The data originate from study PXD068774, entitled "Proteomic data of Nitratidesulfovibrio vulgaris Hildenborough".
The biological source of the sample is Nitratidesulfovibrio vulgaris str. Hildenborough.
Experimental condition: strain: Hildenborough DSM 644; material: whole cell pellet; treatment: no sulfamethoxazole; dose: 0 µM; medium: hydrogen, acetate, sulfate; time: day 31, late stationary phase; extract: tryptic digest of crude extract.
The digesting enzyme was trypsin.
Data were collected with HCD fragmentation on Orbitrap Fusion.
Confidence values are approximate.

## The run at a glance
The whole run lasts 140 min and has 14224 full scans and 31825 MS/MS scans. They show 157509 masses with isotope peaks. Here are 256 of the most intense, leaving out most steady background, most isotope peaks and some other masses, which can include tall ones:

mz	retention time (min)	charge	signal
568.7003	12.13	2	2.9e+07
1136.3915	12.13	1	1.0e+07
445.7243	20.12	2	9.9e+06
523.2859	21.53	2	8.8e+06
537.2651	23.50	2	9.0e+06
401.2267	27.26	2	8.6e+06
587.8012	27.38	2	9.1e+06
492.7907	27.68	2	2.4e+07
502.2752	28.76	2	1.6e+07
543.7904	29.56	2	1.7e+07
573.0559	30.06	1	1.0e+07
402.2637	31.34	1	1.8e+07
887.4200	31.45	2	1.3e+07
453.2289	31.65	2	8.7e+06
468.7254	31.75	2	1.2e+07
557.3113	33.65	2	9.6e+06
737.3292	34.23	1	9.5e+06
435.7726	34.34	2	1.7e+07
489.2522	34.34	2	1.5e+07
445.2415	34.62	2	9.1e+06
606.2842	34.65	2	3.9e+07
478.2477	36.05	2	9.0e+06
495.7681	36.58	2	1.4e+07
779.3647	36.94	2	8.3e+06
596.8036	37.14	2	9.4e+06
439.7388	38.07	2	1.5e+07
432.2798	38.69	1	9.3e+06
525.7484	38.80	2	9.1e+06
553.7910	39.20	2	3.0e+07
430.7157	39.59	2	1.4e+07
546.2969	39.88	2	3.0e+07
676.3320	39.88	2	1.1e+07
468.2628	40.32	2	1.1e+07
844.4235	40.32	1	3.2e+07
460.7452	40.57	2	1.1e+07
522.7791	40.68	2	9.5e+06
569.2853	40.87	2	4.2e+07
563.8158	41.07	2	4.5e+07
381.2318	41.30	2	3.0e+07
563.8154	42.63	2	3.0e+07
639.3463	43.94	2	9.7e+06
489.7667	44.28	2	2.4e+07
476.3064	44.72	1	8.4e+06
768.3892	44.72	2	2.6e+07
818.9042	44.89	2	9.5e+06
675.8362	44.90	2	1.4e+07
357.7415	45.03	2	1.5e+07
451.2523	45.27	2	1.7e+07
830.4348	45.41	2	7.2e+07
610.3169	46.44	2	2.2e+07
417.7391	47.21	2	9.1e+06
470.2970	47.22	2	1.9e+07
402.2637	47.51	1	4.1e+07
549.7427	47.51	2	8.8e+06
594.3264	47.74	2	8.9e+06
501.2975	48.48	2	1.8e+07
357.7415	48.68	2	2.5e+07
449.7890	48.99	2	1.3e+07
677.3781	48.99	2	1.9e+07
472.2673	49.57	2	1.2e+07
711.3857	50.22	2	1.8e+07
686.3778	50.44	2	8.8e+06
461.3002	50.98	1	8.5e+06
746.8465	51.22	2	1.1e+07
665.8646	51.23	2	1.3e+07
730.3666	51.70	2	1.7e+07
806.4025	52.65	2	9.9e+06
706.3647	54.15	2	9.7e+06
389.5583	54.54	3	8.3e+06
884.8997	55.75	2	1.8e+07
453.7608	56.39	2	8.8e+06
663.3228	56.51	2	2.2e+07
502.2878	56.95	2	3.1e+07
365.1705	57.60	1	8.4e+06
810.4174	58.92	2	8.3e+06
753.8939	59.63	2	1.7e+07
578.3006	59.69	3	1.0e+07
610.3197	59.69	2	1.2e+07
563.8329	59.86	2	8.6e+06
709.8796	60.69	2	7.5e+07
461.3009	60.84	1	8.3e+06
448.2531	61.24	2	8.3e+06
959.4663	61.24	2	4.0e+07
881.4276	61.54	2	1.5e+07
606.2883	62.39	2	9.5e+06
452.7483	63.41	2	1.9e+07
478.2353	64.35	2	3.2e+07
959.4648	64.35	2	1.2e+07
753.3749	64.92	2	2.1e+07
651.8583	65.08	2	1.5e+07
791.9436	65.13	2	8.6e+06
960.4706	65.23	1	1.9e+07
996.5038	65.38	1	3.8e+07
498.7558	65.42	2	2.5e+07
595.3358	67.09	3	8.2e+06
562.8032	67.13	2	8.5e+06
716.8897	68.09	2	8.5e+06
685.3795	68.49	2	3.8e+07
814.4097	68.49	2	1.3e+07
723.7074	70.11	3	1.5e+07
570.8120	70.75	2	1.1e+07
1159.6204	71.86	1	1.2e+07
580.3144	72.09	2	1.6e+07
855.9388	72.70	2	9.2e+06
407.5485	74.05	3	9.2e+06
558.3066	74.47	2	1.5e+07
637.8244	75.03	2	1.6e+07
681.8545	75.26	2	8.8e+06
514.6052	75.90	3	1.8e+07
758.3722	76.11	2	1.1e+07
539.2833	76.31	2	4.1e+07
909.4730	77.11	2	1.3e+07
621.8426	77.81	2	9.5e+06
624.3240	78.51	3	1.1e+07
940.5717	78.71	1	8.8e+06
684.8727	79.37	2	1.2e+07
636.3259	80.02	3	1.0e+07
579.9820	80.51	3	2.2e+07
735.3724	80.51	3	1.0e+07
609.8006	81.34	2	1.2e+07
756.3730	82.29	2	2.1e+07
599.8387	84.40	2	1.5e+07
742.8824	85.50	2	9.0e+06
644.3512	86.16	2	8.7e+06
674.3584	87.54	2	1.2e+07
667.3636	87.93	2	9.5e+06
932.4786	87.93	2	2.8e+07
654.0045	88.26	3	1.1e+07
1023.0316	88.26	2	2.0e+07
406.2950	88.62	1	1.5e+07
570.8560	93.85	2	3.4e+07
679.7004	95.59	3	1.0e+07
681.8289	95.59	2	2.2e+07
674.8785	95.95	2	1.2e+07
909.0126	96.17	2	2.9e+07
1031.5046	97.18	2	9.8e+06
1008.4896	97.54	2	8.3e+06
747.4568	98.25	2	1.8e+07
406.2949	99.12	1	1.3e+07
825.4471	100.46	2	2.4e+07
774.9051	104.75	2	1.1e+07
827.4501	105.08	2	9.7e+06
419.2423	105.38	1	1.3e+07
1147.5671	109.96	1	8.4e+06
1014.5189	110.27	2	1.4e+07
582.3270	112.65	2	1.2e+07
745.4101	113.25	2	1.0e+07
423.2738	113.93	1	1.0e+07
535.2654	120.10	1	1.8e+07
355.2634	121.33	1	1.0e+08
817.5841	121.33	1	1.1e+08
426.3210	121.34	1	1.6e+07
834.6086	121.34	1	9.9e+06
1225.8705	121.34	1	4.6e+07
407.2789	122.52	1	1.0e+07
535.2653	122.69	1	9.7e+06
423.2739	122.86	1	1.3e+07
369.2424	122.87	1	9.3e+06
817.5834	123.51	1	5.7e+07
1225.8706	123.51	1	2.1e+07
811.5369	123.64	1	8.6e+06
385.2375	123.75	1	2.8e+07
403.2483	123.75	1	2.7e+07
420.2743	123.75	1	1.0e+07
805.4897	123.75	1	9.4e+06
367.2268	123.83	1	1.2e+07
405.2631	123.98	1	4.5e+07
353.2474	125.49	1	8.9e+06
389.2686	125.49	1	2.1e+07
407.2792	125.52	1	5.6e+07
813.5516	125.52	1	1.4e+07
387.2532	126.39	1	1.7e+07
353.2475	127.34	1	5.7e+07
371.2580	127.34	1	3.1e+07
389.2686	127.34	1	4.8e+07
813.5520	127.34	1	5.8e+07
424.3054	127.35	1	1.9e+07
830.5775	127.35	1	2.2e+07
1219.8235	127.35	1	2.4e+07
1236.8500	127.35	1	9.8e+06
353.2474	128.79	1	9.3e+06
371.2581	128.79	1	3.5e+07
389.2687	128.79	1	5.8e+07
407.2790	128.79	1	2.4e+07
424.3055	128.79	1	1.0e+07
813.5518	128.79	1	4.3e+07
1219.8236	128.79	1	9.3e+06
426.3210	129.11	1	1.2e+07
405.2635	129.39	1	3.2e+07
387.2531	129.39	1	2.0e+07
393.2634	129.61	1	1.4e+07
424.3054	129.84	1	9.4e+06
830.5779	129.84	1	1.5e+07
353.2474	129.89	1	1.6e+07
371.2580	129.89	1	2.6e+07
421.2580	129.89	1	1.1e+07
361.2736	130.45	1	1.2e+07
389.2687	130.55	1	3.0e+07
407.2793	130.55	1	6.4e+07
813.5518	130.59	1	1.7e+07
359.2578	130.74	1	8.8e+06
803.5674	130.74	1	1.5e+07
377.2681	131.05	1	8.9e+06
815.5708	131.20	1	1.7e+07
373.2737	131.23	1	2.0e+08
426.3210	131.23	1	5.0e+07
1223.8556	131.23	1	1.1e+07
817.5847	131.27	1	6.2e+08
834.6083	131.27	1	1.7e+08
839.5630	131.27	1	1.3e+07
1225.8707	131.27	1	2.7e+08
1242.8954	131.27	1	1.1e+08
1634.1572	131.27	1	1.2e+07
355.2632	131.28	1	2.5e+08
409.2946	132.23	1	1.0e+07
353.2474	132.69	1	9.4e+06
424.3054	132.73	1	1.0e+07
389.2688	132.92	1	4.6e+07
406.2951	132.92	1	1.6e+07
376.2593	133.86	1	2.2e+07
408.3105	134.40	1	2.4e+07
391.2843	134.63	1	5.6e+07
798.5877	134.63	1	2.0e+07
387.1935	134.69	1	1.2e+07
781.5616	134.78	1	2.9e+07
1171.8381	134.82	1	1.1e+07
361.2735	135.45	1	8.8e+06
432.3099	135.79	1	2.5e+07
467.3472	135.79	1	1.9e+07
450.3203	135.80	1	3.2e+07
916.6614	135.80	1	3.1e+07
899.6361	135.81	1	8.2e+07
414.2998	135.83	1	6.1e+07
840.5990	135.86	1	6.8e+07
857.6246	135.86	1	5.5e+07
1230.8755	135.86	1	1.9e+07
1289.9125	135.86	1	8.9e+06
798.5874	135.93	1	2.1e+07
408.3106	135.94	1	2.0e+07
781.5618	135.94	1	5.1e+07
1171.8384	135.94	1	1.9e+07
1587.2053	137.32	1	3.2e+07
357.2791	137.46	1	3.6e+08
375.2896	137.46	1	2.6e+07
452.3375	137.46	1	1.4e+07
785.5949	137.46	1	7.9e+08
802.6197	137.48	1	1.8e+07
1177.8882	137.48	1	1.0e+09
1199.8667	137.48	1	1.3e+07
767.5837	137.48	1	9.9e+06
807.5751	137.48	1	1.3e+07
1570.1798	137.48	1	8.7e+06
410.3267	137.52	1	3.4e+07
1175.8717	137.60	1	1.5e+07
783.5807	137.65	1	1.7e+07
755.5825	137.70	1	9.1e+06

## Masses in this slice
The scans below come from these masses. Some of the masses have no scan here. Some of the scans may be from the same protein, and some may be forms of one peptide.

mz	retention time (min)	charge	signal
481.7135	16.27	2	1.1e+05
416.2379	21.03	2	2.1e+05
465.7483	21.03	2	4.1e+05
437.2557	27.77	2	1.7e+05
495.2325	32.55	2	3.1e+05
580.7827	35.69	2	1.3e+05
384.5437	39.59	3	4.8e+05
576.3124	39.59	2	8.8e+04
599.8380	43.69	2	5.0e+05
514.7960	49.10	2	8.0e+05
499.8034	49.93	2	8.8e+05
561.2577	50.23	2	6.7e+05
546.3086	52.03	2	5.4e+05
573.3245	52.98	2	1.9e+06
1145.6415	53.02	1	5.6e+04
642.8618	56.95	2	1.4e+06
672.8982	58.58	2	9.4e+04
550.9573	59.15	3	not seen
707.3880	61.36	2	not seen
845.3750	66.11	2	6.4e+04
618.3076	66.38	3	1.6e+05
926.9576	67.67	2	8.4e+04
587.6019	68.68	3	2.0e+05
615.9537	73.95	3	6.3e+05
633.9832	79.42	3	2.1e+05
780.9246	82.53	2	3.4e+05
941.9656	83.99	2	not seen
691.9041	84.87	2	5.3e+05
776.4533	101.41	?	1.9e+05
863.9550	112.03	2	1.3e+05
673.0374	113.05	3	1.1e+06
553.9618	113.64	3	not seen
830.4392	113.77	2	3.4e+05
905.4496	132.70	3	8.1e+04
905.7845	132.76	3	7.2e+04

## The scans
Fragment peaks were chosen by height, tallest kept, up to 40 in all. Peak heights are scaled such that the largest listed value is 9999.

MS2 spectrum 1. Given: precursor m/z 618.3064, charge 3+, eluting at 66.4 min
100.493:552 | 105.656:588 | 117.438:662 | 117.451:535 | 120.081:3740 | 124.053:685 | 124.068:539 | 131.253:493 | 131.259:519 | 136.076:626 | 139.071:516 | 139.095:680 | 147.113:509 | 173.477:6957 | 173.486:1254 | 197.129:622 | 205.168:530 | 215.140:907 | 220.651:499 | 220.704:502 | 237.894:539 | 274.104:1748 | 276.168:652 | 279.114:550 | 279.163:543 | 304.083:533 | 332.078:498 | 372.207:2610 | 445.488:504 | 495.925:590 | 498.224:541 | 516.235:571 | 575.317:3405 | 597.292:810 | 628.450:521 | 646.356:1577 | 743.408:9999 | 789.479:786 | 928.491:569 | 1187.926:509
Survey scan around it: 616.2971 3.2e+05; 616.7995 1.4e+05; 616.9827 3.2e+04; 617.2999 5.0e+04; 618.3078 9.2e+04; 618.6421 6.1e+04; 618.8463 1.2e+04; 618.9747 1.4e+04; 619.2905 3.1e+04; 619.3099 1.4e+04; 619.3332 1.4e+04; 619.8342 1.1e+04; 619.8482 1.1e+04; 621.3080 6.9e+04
Explained peaks:
120.081	imm F
136.076	imm Y
215.140	a2
274.104	int. TGD
276.168	y2
372.207	y7++
498.224	b5-H2O
516.235	b5
575.317	y5
597.292	b6-H2O
646.356	y6
743.408	y7
928.491	y9
Rank 1: ELTGDVYFGQPAGIETR
Confidence: 0.90
Other contenders: none in contention

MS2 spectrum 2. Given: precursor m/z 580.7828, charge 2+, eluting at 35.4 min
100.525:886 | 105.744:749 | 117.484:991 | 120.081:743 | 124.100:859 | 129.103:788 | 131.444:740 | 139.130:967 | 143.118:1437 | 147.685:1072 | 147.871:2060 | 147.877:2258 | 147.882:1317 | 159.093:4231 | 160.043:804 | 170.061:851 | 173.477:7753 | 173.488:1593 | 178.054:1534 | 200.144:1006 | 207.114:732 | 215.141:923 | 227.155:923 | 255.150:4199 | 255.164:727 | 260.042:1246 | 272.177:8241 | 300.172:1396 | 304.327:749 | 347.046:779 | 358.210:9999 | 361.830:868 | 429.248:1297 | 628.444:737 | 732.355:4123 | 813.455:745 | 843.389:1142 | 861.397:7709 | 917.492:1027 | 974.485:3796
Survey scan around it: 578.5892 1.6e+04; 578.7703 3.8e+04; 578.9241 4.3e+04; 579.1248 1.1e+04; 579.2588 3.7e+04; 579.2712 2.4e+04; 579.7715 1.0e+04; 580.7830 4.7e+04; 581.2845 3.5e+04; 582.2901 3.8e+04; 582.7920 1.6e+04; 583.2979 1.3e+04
Explained peaks:
129.103	y1-H2O
159.093	imm W
272.177	a2
300.172	b2
358.210	y4
429.248	y5
732.355	y8
843.389	y9-H2O
861.397	y9
974.485	y10
Rank 1: WLESSEAPGGK
Confidence: 0.99
Other contenders: none in contention

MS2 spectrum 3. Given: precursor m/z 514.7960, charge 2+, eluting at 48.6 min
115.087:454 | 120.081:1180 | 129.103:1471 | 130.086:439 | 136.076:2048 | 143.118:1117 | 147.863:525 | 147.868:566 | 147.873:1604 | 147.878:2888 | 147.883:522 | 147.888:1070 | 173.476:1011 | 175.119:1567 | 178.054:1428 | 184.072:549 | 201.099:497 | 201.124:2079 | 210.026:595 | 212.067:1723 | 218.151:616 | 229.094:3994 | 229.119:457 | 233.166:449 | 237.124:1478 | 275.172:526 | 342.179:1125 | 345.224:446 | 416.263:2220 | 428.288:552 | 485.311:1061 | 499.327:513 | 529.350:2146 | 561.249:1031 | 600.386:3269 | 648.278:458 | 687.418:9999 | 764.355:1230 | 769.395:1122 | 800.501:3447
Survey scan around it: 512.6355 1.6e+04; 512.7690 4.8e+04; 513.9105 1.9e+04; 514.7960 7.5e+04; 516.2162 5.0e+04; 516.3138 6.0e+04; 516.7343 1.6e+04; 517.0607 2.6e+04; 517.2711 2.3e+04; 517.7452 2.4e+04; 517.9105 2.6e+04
Explained peaks:
175.119	y1
201.099	a2
201.124	int. LS
212.067	b2-NH3
229.094	b2
342.179	b3
345.224	y3
416.263	y4
529.350	y5
600.386	y6
687.418	y7
800.501	y8
Rank 1: NNLSALAAVR
Confidence: 0.99
Other contenders: none in contention

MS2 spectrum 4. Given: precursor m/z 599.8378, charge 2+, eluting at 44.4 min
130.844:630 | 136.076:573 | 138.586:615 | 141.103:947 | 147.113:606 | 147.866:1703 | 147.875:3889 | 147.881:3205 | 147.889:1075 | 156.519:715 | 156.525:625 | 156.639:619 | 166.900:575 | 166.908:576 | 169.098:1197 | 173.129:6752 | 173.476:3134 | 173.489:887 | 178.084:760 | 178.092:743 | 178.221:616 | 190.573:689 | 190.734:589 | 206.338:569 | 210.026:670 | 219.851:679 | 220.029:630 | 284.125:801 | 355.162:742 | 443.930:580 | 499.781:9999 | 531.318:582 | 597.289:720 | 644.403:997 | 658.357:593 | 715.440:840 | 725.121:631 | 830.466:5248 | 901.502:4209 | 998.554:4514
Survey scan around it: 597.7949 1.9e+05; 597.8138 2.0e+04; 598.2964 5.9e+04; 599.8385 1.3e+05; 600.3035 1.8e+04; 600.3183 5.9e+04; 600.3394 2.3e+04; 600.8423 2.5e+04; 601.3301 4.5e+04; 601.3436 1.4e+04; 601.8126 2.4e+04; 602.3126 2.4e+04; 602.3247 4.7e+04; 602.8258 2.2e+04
Explained peaks:
141.103	int. PA-CO
147.113	y1
169.098	int. PA
173.129	a2
284.125	int. PAD
355.162	int. PADA
499.781	y10++
531.318	y5
597.289	int. PADALE
644.403	y6
715.440	y7
830.466	y8
901.502	y9
998.554	y10
Rank 1: TVPADALEVGVK
Confidence: 0.99
Other contenders: none in contention

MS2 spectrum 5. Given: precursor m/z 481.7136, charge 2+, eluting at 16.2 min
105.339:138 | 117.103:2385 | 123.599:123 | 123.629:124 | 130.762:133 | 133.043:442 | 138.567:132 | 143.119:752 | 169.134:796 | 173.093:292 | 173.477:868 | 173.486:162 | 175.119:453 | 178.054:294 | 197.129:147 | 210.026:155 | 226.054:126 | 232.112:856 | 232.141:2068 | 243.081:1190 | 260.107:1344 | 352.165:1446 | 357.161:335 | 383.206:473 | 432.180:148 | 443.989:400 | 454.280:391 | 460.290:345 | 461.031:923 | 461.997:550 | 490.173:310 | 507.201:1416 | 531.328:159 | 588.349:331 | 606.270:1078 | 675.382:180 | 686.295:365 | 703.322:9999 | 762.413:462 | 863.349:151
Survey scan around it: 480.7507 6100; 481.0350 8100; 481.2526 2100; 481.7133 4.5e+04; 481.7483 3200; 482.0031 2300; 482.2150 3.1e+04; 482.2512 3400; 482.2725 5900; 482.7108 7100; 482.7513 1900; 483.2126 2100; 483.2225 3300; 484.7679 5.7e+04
Explained peaks:
133.043	imm C(cam)
169.134	int. PV-CO
175.119	y1
197.129	int. PV
232.112	a2
232.141	y2
260.107	b2
352.165	y6++
357.161	b3
432.180	y7++
490.173	y4-NH3
507.201	y4
606.270	y5
686.295	y6-NH3
703.322	y6
863.349	y7
Rank 1: VC[Carbamidomethyl]PVC[Carbamidomethyl]DGR
Confidence: 0.99
Other contenders: none in contention

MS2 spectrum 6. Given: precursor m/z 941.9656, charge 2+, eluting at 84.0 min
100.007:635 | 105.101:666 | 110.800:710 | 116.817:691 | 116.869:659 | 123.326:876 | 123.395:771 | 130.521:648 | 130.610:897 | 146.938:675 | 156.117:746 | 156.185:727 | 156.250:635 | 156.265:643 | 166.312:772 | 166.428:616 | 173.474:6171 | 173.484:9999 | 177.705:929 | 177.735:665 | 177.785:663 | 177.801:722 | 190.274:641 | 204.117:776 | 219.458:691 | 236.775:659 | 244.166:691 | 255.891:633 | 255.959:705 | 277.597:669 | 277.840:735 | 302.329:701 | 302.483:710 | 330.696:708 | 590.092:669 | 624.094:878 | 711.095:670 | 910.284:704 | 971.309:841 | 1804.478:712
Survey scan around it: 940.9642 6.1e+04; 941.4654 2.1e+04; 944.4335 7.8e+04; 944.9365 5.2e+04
Explained peaks: nothing assigned
Rank 1: no reliable match

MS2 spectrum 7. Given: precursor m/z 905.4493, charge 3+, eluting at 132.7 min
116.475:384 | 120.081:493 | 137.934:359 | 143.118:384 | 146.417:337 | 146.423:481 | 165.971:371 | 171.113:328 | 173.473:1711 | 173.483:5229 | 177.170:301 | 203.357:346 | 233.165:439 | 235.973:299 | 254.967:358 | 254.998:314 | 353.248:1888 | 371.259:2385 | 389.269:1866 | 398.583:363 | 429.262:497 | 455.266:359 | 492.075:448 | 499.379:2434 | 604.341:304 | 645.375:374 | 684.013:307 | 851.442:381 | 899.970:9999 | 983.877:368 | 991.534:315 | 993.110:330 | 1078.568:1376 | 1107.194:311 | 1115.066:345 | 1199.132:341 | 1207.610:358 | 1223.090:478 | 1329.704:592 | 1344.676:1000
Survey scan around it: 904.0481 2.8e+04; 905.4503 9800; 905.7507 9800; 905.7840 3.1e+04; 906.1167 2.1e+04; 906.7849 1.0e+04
Explained peaks:
120.081	imm F
143.118	a2
171.113	b2
455.266	int. PPFI
645.375	y7
851.442	y17++
899.970	y18++
991.534	y11
1078.568	y12
1207.610	y13
1223.090	y25++
1344.676	y14
Rank 1: GLVGC[Carbamidomethyl]TGDGVPPFIHESGFAAITAAGGR
Confidence: 0.90
Other contenders: none in contention

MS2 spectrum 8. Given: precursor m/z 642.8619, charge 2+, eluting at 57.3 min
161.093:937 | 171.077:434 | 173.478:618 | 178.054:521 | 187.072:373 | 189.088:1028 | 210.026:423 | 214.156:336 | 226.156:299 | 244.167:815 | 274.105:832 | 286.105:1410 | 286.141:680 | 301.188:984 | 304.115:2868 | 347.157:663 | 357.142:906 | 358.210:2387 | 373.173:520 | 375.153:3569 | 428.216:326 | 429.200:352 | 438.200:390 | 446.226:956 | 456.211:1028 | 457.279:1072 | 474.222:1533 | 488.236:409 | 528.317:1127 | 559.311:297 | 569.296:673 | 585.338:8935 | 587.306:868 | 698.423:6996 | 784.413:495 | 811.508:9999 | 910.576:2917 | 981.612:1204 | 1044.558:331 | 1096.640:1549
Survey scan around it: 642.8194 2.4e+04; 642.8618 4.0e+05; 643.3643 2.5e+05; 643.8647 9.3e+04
Explained peaks:
161.093	a2
171.077	b2-H2O
187.072	int. DA
189.088	b2
226.156	y2-H2O
244.167	y2
274.105	int. SDA
286.105	b3-H2O
286.141	int. DAV
301.188	y3
304.115	b3
347.157	a4
357.142	b4-H2O
358.210	y4
373.173	int. SDAV
375.153	b4
446.226	a5
456.211	b5-H2O
457.279	y5
474.222	b5
528.317	y6
559.311	a6
569.296	b6-H2O
585.338	y7
587.306	b6
698.423	y8
811.508	y9
910.576	y10
981.612	y11
1096.640	y12
Rank 1: TSDAVLLGAVGGPK
Confidence: 0.99
Other contenders: none in contention

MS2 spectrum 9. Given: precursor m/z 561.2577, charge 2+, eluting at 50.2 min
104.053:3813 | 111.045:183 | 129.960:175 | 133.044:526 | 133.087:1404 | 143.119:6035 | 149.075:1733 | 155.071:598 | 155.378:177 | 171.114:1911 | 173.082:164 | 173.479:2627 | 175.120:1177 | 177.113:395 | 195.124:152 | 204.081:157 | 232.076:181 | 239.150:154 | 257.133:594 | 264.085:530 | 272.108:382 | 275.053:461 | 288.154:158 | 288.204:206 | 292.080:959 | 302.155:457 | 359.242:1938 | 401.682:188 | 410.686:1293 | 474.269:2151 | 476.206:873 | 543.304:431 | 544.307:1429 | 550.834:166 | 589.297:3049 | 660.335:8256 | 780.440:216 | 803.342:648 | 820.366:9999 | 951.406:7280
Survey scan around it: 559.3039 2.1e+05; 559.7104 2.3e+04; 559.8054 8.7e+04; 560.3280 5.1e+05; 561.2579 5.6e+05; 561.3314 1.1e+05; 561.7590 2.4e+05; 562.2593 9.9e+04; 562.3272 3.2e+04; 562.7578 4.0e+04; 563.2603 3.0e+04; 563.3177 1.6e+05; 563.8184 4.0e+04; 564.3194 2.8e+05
Explained peaks:
104.053	imm M
133.044	imm C(cam)
143.119	a2
171.114	b2
175.120	y1
204.081	int. C[Carbamidomethyl]A-CO
232.076	int. C[Carbamidomethyl]A
264.085	int. MC[Carbamidomethyl]-CO
288.204	y2
292.080	int. MC[Carbamidomethyl]
302.155	b3
359.242	y3
401.682	y7-H2O++
410.686	y7++
474.269	y4
476.206	y8++
589.297	y5
660.335	y6
803.342	y7-NH3
820.366	y7
951.406	y8
Rank 1: GIMC[Carbamidomethyl]ADDALR
Confidence: 0.99
Other contenders: none in contention

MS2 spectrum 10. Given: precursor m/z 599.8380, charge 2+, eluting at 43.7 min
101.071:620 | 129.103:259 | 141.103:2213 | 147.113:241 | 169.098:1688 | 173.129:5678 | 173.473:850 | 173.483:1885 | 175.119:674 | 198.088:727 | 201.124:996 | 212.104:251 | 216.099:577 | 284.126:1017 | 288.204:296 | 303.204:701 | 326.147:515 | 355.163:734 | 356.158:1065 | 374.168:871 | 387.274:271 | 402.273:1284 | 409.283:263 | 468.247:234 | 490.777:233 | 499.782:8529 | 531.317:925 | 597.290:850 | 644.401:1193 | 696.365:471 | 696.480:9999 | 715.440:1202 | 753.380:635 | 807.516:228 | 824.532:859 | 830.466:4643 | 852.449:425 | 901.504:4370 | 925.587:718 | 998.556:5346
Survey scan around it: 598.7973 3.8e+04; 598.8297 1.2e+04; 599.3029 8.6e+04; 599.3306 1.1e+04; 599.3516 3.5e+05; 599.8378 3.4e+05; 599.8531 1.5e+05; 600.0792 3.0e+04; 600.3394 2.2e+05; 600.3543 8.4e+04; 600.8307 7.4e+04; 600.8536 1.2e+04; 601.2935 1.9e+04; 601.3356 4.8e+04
The same precursor as scan 4. The peaks in common include scan 4's y1, y5, y6, y7, y8, y9, y10 and y10++.
Explained peaks:
129.103	y1-H2O
141.103	int. PA-CO
147.113	y1
169.098	int. PA
173.129	a2
201.124	b2
284.126	int. PAD
303.204	y3
355.163	int. PADA
402.273	y4
468.247	int. PADAL
490.777	y10-H2O++
499.782	y10++
531.317	y5
597.290	int. PADALE
644.401	y6
715.440	y7
830.466	y8
901.504	y9
998.556	y10
Rank 1: TVPADALEVGVK
Confidence: 0.99
Other contenders: none in contention
Probable second peptide in the scan: ASNTQPVLVLR (2+), giving y1 175.119, y2 288.204, b4 374.168, y3 387.274, y6 696.480, y8 925.587

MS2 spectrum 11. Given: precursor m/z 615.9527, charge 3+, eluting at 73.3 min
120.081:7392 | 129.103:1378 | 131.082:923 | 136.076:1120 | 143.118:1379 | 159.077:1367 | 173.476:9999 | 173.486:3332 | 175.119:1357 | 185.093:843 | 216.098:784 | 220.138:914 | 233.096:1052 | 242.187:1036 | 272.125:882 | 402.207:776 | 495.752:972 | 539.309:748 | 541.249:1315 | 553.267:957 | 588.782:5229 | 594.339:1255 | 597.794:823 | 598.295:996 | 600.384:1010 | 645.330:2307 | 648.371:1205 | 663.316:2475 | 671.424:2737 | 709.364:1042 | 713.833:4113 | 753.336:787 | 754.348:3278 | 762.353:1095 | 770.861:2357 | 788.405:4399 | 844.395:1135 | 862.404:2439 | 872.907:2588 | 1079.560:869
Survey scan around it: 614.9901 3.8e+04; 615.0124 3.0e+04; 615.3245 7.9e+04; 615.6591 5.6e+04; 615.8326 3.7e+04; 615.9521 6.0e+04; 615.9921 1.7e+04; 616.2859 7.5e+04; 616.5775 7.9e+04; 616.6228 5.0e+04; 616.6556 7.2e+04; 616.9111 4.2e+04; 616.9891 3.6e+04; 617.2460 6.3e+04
Explained peaks:
120.081	imm F
131.082	a2
136.076	imm Y
159.077	b2
175.119	y1
216.098	int. NT
233.096	int. TM
402.207	y6++
541.249	y8++
588.782	y9-H2O++
597.794	y9++
598.295	y9++ iso1
663.316	y10++
713.833	y11++
762.353	y12-NH3++
770.861	y12++
844.395	y13++
872.907	y14++
Rank 1: TGFNTMIYDEDEVRR
Confidence: 0.99
Other contenders: none in contention

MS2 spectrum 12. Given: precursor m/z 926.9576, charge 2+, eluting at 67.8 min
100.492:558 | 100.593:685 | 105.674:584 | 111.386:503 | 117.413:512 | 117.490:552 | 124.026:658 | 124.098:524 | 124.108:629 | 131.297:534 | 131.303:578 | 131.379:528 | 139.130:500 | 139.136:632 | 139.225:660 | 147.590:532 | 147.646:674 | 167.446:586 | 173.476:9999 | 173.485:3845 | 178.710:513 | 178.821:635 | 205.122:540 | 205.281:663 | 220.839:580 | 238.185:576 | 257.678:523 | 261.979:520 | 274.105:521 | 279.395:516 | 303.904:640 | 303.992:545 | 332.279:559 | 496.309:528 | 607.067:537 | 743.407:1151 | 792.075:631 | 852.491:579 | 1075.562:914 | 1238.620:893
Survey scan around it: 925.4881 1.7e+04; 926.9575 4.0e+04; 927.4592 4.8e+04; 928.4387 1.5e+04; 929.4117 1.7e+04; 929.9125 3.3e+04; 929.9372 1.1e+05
Explained peaks:
743.407	y7
1075.562	y10
1238.620	y11
Rank 1: ELTGDVYFGQPAGIETR
Confidence: 0.60
Other contenders: none in contention

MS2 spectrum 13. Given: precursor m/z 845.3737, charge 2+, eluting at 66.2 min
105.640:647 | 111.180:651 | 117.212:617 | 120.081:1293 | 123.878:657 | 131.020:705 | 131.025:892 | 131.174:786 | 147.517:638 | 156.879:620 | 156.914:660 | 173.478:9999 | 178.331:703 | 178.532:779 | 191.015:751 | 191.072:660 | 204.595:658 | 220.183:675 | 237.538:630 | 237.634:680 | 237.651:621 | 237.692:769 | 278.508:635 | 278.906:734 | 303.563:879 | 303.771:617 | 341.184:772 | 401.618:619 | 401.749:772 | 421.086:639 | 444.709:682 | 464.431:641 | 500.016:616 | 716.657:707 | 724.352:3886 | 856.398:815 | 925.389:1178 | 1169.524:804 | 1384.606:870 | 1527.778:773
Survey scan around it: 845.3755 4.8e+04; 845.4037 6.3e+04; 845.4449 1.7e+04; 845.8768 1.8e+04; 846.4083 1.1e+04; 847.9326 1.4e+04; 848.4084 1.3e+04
Explained peaks:
120.081	imm F
925.389	y7
1169.524	y9
1384.606	y11
Rank 1: TGFNTMIYDEDEVR
Confidence: 0.60
Other contenders: none in contention

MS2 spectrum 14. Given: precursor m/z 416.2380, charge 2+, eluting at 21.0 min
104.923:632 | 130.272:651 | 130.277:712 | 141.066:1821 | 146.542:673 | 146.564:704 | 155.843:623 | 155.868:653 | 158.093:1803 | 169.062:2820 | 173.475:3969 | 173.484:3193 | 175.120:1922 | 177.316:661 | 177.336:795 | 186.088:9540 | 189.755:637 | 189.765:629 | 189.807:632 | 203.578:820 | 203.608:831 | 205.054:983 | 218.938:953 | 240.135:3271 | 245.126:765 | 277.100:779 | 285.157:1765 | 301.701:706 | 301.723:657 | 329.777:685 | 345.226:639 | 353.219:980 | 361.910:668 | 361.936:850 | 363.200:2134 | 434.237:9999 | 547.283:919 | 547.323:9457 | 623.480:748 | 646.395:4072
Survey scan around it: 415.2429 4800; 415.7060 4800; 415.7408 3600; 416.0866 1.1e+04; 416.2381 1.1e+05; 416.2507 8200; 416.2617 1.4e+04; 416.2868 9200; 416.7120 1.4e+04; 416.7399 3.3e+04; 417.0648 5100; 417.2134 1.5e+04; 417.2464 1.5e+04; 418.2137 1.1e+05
Explained peaks:
158.093	a2
169.062	b2-NH3
175.120	y1
186.088	b2
245.126	y2-NH3
285.157	b3
363.200	y3
434.237	y4
547.323	y5
646.395	y6
Rank 1: ANVLATSR
Confidence: 0.99
Other contenders: none in contention

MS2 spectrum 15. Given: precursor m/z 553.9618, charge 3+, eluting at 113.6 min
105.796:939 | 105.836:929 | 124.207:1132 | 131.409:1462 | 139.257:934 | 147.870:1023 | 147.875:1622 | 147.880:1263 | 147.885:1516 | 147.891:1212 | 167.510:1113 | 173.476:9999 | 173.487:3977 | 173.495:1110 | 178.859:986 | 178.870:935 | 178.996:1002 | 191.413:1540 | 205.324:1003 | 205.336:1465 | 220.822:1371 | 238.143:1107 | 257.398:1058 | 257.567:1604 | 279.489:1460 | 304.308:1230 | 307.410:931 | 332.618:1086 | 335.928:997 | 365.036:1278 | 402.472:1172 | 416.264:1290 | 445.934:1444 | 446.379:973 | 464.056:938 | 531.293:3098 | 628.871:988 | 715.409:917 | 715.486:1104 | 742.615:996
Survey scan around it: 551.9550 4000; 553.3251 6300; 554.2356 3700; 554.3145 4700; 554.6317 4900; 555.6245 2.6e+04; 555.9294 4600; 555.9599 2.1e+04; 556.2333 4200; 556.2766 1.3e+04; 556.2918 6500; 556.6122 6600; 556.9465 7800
Explained peaks:
416.264	y4
531.293	y5
715.409	y7
Rank 1: LGFGLAAEADAIDAAVR
Confidence: 0.60
Other contenders: none in contention

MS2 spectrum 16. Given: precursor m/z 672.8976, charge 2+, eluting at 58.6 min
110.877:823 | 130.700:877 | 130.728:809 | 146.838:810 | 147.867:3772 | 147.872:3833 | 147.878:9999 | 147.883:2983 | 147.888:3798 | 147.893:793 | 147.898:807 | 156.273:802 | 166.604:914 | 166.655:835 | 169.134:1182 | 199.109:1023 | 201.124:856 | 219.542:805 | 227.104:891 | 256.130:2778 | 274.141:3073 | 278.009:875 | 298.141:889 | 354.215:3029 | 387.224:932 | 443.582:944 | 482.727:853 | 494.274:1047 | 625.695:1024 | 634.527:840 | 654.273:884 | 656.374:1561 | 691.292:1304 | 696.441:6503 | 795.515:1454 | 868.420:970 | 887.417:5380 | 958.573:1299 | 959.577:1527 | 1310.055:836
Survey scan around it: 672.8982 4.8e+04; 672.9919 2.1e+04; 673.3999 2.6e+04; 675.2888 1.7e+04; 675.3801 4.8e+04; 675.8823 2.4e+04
Explained peaks:
256.130	b3-H2O
274.141	b3
354.215	int. PAGK
387.224	b4
696.441	y7
795.515	y8
958.573	y9
959.577	y9 iso1
Rank 1: SSVLYVPAGKPVK
Confidence: 0.90
Other contenders: none in contention

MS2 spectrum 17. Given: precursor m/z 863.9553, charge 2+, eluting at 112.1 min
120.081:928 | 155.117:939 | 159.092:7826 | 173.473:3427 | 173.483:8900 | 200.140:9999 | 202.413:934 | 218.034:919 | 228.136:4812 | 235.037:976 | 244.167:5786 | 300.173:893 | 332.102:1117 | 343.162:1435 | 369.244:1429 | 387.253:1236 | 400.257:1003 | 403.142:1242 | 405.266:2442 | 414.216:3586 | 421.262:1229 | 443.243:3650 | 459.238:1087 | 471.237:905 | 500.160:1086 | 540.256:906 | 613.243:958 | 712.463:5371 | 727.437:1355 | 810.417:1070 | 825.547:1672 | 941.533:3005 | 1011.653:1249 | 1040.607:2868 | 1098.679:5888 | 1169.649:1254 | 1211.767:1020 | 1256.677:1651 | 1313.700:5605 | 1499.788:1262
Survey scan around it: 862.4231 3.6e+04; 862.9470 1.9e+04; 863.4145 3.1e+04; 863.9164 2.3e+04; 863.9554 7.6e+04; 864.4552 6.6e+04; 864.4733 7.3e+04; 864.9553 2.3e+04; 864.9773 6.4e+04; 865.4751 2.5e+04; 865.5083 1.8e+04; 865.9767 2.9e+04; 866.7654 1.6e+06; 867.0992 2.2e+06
Explained peaks:
159.092	imm W
200.140	a2
228.136	b2
244.167	y2
300.173	int. LW
400.257	y4
414.216	b3
443.243	a4
471.237	b4
540.256	b5-H2O
727.437	y7
941.533	y9
1040.607	y10
1169.649	y11
1256.677	y12
1313.700	y13
1499.788	y14
Rank 1: NLWGSEVDVLVDGVPK
Confidence: 0.99
Other contenders: none in contention

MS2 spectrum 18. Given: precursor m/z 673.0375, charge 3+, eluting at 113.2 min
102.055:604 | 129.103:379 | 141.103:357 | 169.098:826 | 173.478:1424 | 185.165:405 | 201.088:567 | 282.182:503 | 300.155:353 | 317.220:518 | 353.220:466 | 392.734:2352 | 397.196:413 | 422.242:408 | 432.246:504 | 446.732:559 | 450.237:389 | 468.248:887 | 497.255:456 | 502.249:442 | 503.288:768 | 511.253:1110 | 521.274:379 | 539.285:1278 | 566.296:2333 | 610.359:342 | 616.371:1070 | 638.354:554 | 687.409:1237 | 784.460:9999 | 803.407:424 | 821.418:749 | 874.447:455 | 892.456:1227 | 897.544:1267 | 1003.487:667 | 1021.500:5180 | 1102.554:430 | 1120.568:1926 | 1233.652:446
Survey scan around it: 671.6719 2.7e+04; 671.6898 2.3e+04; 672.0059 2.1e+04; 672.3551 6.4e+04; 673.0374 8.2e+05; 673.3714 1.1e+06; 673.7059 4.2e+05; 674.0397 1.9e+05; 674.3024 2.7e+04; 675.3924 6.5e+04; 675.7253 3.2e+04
Explained peaks:
102.055	imm E
129.103	y1-H2O
141.103	int. PA-CO
169.098	int. PA
185.165	a2
201.088	int. AE
282.182	int. LPA
300.155	int. AEV
317.220	y3
353.220	int. PAIA
392.734	y8++
432.246	y4
446.732	b9++
468.248	int. PAIAD
502.249	b10-H2O++
503.288	y5
511.253	b10++
539.285	int. PAIADA
566.296	b5
616.371	y6
687.409	y7
784.460	y8
803.407	b8-H2O
821.418	b8
874.447	b9-H2O
892.456	b9
897.544	y9
1003.487	b10-H2O
1021.500	b10
1102.554	b11-H2O
1120.568	b11
1233.652	b12
Rank 1: VLDHTPGTAEVLPAIADAVK
Confidence: 0.99
Other contenders: none in contention

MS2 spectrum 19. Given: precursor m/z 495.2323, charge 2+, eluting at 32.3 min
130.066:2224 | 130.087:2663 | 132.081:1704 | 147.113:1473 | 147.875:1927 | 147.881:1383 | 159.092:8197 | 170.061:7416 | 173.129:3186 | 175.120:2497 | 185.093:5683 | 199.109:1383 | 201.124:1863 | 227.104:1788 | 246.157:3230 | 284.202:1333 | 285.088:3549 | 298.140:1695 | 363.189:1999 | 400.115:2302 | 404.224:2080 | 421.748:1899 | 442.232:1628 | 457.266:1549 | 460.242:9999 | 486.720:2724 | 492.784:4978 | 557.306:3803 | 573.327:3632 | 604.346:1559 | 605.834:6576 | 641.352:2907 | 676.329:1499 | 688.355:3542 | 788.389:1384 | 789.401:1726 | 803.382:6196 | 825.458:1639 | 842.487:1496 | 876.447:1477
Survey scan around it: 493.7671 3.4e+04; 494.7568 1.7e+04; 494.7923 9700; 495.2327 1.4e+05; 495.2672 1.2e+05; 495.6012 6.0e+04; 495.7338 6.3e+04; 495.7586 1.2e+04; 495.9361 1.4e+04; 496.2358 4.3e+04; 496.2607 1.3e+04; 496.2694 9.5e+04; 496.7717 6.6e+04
Explained peaks:
130.087	y1-NH3
147.113	y1
159.092	imm W
363.189	y3
442.232	y4-H2O
460.242	y4
486.720	precursor-NH3++
573.327	y5
688.355	y6
803.382	y7
Rank 1: WDDLPSEK
Confidence: 0.99
Other contenders: none in contention

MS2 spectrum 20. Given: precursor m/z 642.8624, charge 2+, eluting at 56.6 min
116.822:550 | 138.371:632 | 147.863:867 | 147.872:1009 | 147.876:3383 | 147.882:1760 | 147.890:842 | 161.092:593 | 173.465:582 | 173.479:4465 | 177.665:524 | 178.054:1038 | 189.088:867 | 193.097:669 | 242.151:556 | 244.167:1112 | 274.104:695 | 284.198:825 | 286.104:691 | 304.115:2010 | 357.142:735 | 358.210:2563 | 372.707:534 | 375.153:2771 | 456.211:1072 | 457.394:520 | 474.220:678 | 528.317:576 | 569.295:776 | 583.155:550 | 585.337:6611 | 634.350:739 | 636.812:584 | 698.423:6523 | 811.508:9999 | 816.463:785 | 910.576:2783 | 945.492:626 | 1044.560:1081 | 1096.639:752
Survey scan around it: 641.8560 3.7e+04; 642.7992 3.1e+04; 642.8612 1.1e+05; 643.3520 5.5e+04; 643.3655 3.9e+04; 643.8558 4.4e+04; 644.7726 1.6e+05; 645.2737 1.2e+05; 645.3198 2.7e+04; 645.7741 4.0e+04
The same precursor as scan 8. Shared peaks include scan 8's y2, y4, y6, y7, y8, y9, y10 and y12.
Explained peaks:
161.092	a2
189.088	b2
242.151	int. LGA
244.167	y2
274.104	int. SDA
284.198	int. AVL
286.104	b3-H2O
304.115	b3
357.142	b4-H2O
358.210	y4
375.153	b4
456.211	b5-H2O
474.220	b5
528.317	y6
569.295	b6-H2O
585.337	y7
634.350	precursor-NH3++
698.423	y8
811.508	y9
910.576	y10
1096.639	y12
Rank 1: TSDAVLLGAVGGPK
Confidence: 0.99
Other contenders: none in contention

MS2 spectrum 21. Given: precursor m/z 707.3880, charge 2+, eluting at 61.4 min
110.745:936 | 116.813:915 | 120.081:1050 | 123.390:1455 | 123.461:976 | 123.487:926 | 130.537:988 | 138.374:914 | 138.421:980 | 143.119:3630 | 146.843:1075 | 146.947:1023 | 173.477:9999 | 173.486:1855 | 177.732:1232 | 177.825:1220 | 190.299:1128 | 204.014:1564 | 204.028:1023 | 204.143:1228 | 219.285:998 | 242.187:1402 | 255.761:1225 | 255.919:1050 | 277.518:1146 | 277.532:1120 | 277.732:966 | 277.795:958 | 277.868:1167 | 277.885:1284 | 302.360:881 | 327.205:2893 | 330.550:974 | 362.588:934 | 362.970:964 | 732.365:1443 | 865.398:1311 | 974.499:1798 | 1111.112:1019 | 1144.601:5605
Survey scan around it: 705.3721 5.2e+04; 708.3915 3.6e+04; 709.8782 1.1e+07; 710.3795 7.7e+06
Explained peaks: nothing assigned
Rank 1: unidentified

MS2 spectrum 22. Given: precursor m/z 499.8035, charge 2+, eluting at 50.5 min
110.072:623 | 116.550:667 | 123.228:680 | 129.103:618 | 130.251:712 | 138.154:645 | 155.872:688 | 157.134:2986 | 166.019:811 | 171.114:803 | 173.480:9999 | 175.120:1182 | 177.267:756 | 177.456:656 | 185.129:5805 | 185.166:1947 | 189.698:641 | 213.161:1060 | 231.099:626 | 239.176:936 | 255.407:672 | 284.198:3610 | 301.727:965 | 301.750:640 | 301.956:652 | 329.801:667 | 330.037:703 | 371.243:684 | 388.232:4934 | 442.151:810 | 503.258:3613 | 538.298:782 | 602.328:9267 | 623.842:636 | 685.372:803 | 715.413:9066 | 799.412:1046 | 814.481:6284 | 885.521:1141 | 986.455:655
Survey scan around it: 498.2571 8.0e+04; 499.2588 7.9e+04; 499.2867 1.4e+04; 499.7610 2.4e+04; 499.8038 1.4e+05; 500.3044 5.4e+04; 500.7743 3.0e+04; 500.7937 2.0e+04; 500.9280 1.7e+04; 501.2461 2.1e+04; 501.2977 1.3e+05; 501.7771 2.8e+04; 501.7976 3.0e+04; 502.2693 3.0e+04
Explained peaks:
157.134	a2
171.114	int. AV
175.120	y1
185.129	b2
185.166	int. VL-CO
213.161	int. VL
284.198	b3
388.232	y4
503.258	y5
602.328	y6
715.413	y7
814.481	y8
885.521	y9
Rank 1: LAVLVDGGVR
Confidence: 0.99
Other contenders: none in contention

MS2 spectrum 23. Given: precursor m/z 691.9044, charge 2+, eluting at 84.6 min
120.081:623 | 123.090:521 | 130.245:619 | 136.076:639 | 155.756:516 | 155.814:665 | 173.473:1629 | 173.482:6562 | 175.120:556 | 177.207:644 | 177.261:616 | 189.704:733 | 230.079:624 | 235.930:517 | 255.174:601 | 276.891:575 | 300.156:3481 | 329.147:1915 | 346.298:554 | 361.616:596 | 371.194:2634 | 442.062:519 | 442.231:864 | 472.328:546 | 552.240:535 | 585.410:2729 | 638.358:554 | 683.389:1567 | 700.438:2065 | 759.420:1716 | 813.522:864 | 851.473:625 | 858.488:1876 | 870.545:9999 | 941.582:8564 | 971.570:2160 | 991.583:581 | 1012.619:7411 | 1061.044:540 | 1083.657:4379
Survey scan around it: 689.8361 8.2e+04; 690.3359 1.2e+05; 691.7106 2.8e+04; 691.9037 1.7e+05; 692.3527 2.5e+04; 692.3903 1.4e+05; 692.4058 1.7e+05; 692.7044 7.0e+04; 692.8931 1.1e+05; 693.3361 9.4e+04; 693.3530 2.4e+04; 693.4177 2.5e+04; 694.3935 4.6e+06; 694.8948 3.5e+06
Explained peaks:
175.120	y1
300.156	b3
371.194	b4
442.231	b5
472.328	y4
585.410	y5
683.389	precursor-NH3++
700.438	y6
813.522	y7
870.545	y8
941.582	y9
1012.619	y10
1083.657	y11
Rank 1: ADIAAAGLDLVVVR
Confidence: 0.99
Other contenders: none in contention

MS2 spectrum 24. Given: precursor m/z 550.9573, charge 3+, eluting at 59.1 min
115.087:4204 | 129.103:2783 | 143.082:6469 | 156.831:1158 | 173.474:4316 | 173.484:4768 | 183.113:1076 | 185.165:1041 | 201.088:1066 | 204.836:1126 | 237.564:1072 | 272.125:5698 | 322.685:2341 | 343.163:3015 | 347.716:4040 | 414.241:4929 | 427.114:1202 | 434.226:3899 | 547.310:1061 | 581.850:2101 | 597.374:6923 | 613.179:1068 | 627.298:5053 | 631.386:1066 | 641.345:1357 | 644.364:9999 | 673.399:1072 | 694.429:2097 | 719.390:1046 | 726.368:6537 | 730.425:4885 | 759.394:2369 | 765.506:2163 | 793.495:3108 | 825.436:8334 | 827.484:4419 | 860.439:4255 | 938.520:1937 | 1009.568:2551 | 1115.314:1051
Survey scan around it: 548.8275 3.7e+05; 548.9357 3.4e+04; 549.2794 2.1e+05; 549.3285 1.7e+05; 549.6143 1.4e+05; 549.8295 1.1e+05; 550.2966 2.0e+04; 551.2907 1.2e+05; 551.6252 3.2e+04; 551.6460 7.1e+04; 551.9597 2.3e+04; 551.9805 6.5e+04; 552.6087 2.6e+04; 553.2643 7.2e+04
Explained peaks:
115.087	a2
143.082	b2
272.125	b3
343.163	int. GVDA
627.298	y6
726.368	y7
825.436	y8
938.520	y9
Rank 1: AAEVGVDAIVVSNHGGR
Confidence: 0.90
Other contenders: none in contention

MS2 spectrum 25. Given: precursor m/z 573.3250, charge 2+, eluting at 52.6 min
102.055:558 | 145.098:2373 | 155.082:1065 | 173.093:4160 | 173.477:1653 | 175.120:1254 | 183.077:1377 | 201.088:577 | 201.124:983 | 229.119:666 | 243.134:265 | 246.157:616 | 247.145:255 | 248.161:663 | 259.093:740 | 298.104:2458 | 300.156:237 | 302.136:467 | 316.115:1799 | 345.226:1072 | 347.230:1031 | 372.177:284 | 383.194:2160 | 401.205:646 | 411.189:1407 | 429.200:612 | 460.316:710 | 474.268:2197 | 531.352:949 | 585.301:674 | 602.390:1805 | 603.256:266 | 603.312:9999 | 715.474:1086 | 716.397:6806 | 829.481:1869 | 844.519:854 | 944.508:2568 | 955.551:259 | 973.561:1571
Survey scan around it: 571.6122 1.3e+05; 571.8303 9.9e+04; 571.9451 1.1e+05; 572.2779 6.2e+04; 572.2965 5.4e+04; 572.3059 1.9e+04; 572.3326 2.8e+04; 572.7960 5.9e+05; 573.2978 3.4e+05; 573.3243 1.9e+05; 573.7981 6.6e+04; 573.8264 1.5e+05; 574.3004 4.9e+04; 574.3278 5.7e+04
Explained peaks:
102.055	imm E
145.098	a2
155.082	b2-H2O
173.093	b2
248.161	y2
302.136	b3
347.230	y3
372.177	int. EEL
460.316	y4
531.352	y5
602.390	y6
715.474	y7
844.519	y8
955.551	y9-H2O
973.561	y9
Rank 1: TAEELAAIVTK
Confidence: 0.99
Other contenders: none in contention
Probable second peptide in the scan: EADLIEEVAR (2+), giving y1 175.120, b2 201.088, y2 246.157, b3 316.115, y3 345.226, b4 429.200, y4 474.268, y5 603.312, y6 716.397, y7 829.481, y8 944.508

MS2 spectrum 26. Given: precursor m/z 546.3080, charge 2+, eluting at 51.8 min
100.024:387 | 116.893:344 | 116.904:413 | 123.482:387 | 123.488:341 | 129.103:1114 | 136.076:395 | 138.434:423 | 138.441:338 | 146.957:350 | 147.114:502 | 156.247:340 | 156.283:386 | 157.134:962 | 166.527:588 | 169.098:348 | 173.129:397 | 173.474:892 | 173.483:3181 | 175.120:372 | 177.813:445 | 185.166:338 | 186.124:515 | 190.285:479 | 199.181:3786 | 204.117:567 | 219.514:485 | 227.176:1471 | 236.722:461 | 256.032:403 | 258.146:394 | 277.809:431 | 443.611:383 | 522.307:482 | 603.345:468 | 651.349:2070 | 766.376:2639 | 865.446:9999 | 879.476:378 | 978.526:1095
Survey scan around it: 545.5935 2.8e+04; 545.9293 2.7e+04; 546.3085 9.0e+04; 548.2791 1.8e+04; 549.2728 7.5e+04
Explained peaks:
136.076	imm Y
175.120	y1
199.181	a2
227.176	b2
522.307	y4
651.349	y5
766.376	y6
865.446	y7
978.526	y8
Rank 1: IIVDEAYLR
Confidence: 0.99
Other contenders: none in contention

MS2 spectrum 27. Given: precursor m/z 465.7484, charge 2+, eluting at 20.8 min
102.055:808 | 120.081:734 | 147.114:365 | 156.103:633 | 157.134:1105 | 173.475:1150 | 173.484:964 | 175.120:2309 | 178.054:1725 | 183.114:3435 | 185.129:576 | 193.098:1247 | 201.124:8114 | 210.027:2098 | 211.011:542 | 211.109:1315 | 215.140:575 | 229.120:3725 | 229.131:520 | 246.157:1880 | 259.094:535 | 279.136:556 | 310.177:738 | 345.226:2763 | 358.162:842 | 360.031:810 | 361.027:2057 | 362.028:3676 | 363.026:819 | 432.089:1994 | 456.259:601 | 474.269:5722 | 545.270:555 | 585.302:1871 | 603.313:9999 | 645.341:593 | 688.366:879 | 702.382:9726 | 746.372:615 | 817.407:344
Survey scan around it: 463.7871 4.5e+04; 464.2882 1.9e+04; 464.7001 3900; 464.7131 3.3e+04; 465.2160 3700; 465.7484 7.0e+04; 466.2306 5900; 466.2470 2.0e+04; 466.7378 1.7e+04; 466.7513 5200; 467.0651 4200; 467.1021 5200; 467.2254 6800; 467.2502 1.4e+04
Explained peaks:
102.055	a1
175.120	y1
201.124	a2
211.109	b2-H2O
229.120	b2
229.131	y2-NH3
246.157	y2
259.094	int. EE
310.177	b3-H2O
345.226	y3
358.162	int. VEE
456.259	y4-H2O
474.269	y4
585.302	y5-H2O
603.313	y5
702.382	y6
Rank 1: EVVEEVAR
Confidence: 0.99
Other contenders: none in contention

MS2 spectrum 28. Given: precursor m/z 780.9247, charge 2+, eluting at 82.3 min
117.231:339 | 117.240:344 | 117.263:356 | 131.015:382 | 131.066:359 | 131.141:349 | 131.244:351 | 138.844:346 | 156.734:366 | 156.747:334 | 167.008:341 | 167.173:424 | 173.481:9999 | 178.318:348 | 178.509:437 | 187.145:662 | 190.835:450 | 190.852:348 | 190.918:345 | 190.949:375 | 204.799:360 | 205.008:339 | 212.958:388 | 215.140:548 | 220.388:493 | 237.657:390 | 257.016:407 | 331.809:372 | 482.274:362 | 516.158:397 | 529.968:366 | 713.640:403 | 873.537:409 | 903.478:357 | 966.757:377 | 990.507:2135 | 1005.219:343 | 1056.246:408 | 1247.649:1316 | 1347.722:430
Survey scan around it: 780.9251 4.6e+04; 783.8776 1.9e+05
Explained peaks:
187.145	a2
215.140	b2
903.478	y8
990.507	y9
1247.649	y12
Rank 1: TLVGTVSMGNLIAER
Confidence: 0.90
Other contenders: none in contention

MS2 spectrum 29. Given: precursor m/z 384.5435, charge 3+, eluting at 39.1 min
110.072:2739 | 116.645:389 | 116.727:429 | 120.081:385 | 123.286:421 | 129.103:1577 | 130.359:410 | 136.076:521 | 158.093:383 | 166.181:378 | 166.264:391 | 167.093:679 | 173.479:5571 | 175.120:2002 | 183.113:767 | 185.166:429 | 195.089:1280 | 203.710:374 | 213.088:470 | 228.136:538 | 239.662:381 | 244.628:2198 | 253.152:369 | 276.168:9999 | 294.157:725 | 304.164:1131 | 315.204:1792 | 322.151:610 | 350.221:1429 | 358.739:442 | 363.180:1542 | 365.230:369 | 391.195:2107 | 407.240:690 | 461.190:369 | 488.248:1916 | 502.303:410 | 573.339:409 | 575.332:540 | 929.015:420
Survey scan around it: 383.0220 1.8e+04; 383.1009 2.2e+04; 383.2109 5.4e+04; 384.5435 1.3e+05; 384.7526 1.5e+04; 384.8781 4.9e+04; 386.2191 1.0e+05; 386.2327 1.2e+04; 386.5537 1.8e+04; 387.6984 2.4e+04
Explained peaks:
110.072	imm H
158.093	y1-NH3
167.093	int. HG-CO
175.120	y1
185.166	a2
195.089	int. HG
213.088	int. PD
244.628	y4++
276.168	y2
294.157	int. VHG
350.221	b3
391.195	y3
407.240	b4
488.248	y4
575.332	b6-H2O
Rank 1: LVHGVSAPDTR
Confidence: 0.99
Other contenders: none in contention

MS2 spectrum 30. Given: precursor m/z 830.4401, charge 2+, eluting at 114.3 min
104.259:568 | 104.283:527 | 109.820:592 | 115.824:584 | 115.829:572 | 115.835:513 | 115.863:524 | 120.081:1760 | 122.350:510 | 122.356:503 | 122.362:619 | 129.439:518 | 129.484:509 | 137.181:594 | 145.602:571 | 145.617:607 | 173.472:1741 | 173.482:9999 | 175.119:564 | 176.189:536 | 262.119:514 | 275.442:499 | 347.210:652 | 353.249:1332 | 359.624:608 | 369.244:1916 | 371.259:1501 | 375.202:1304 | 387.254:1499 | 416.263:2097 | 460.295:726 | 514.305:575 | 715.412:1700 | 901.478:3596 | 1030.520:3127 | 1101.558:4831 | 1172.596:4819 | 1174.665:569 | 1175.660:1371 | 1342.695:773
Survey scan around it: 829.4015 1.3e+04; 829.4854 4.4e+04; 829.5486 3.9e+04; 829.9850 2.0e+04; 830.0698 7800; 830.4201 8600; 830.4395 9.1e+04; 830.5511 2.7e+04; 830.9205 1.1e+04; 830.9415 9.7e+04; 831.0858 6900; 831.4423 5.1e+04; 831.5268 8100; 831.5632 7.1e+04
Explained peaks:
120.081	imm F
175.119	y1
262.119	int. GFG
347.210	a4
375.202	b4
416.263	y4
715.412	y7
901.478	y9
1030.520	y10
1101.558	y11
1172.596	y12
1342.695	y14
Rank 1: LGFGLAAEADAIDAAVR
Confidence: 0.99
Other contenders: none in contention

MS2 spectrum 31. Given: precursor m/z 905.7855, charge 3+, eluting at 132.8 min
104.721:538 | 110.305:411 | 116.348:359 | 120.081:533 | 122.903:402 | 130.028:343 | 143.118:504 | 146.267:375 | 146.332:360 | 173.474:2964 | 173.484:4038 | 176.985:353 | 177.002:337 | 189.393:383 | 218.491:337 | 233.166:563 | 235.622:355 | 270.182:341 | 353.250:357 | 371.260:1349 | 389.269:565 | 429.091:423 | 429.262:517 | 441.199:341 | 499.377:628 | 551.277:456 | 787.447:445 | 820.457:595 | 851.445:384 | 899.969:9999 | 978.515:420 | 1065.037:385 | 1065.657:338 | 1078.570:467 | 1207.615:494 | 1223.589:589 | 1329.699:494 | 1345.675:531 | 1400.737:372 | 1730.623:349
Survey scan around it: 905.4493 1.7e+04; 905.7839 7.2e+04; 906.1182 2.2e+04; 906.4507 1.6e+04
Explained peaks:
120.081	imm F
143.118	a2
270.182	b3
787.447	y9
851.445	y17++
899.969	y18++
1078.570	y12
1207.615	y13
Rank 1: GLVGC[Carbamidomethyl]TGDGVPPFIHESGFAAITAAGGR selected as M+1
Confidence: 0.60
Other contenders: none in contention

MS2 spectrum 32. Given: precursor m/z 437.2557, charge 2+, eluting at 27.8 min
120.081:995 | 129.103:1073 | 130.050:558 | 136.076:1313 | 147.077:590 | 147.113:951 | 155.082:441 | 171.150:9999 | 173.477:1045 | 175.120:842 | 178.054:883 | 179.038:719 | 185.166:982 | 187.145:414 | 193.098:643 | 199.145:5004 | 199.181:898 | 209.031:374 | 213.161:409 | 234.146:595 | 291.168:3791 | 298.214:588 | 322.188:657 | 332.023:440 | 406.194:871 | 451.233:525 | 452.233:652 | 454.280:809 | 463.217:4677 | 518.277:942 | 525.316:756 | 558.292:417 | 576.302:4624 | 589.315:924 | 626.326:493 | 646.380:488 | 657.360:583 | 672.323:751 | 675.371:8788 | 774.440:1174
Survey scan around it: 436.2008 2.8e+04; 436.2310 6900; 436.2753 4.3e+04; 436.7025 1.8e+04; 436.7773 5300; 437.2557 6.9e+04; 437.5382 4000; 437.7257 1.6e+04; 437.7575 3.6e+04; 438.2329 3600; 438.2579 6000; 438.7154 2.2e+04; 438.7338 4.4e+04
Explained peaks:
129.103	y1-H2O
147.113	y1
171.150	a2
185.166	int. VL-CO
199.145	b2
213.161	int. VL
234.146	y2
291.168	y3
298.214	b3
406.194	y4
463.217	y5
558.292	y6-H2O
576.302	y6
657.360	y7-H2O
675.371	y7
774.440	y8
Rank 1: VVVLGDGSK
Confidence: 0.99
Other contenders: none in contention

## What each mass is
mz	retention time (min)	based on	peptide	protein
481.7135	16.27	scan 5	VC[Carbamidomethyl]PVC[Carbamidomethyl]DGR	Dehydrogenase, FMN-dependent family (Q727S1)
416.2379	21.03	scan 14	ANVLATSR	leuB
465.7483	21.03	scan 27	EVVEEVAR	leuB
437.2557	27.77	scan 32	VVVLGDGSK	Cytochrome c oxidase subunit 2 (Q72B26)
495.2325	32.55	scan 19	WDDLPSEK	leuB
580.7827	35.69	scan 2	WLESSEAPGGK	Cytochrome c oxidase subunit 2 (Q72B26)
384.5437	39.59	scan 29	LVHGVSAPDTR	Dehydrogenase, FMN-dependent family (Q727S1)
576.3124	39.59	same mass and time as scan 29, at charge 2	LVHGVSAPDTR	Dehydrogenase, FMN-dependent family (Q727S1)
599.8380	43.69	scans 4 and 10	TVPADALEVGVK	Cytochrome c oxidase subunit 2 (Q72B26)
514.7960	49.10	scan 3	NNLSALAAVR	Dehydrogenase, FMN-dependent family (Q727S1)
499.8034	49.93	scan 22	LAVLVDGGVR	Dehydrogenase, FMN-dependent family (Q727S1)
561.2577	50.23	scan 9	GIMC[Carbamidomethyl]ADDALR	Dehydrogenase, FMN-dependent family (Q727S1)
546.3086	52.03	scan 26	IIVDEAYLR	Cytochrome c oxidase subunit 2 (Q72B26)
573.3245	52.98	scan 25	TAEELAAIVTK	Dehydrogenase, FMN-dependent family (Q727S1)
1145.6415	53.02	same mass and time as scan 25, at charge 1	TAEELAAIVTK	Dehydrogenase, FMN-dependent family (Q727S1)
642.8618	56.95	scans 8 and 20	TSDAVLLGAVGGPK	leuB
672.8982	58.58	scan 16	SSVLYVPAGKPVK	Cytochrome c oxidase subunit 2 (Q72B26)
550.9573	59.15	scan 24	AAEVGVDAIVVSNHGGR	Dehydrogenase, FMN-dependent family (Q727S1)
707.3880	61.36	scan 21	no label	-
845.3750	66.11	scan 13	TGFNTMIYDEDEVR (uncertain)	leuB, if the peptide is right
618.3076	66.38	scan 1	ELTGDVYFGQPAGIETR	leuB
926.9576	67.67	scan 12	ELTGDVYFGQPAGIETR (uncertain)	leuB, if the peptide is right
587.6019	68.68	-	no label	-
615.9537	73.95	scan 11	TGFNTMIYDEDEVRR	leuB
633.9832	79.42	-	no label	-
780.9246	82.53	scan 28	TLVGTVSMGNLIAER	leuB
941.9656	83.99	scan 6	no label	-
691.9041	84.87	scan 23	ADIAAAGLDLVVVR	leuB
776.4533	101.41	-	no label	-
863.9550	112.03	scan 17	NLWGSEVDVLVDGVPK	Cytochrome c oxidase subunit 2 (Q72B26)
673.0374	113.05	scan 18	VLDHTPGTAEVLPAIADAVK	Dehydrogenase, FMN-dependent family (Q727S1)
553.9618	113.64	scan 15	LGFGLAAEADAIDAAVR (uncertain)	leuB, if the peptide is right
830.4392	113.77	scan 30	LGFGLAAEADAIDAAVR	leuB
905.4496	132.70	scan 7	GLVGC[Carbamidomethyl]TGDGVPPFIHESGFAAITAAGGR	Dehydrogenase, FMN-dependent family (Q727S1)
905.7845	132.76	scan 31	GLVGC[Carbamidomethyl]TGDGVPPFIHESGFAAITAAGGR selected as M+1 (uncertain)	Dehydrogenase, FMN-dependent family (Q727S1), if the peptide is right

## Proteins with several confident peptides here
- Scans 1, 8, 11, 14, 19, 20, 23, 27, 28 and 30: 9 peptides of 3-isopropylmalate dehydrogenase (leuB, Q726X1). These scans cover residues 65-86, 122-152, 157-171, 193-200, 204-211, 308-324 and 342-356 of its 357 residues. Scans 12, 13 and 15 may belong here too.
- Scans 2, 4, 10, 16, 17, 26 and 32: 6 peptides of Cytochrome c oxidase subunit 2 (DVU_1812, Q72B26). These scans cover residues 86-97, 113-125, 196-206, 241-249, 252-260 and 335-350 of its 426 residues.
- Scans 3, 5, 7, 9, 18, 22, 24, 25 and 29: 9 peptides of Dehydrogenase, FMN-dependent family (DVU_2784, Q727S1). These scans cover residues 18-25, 45-54, 59-69, 114-141, 192-202, 214-260 and 263-272 of its 341 residues. Scan 31 may belong here too.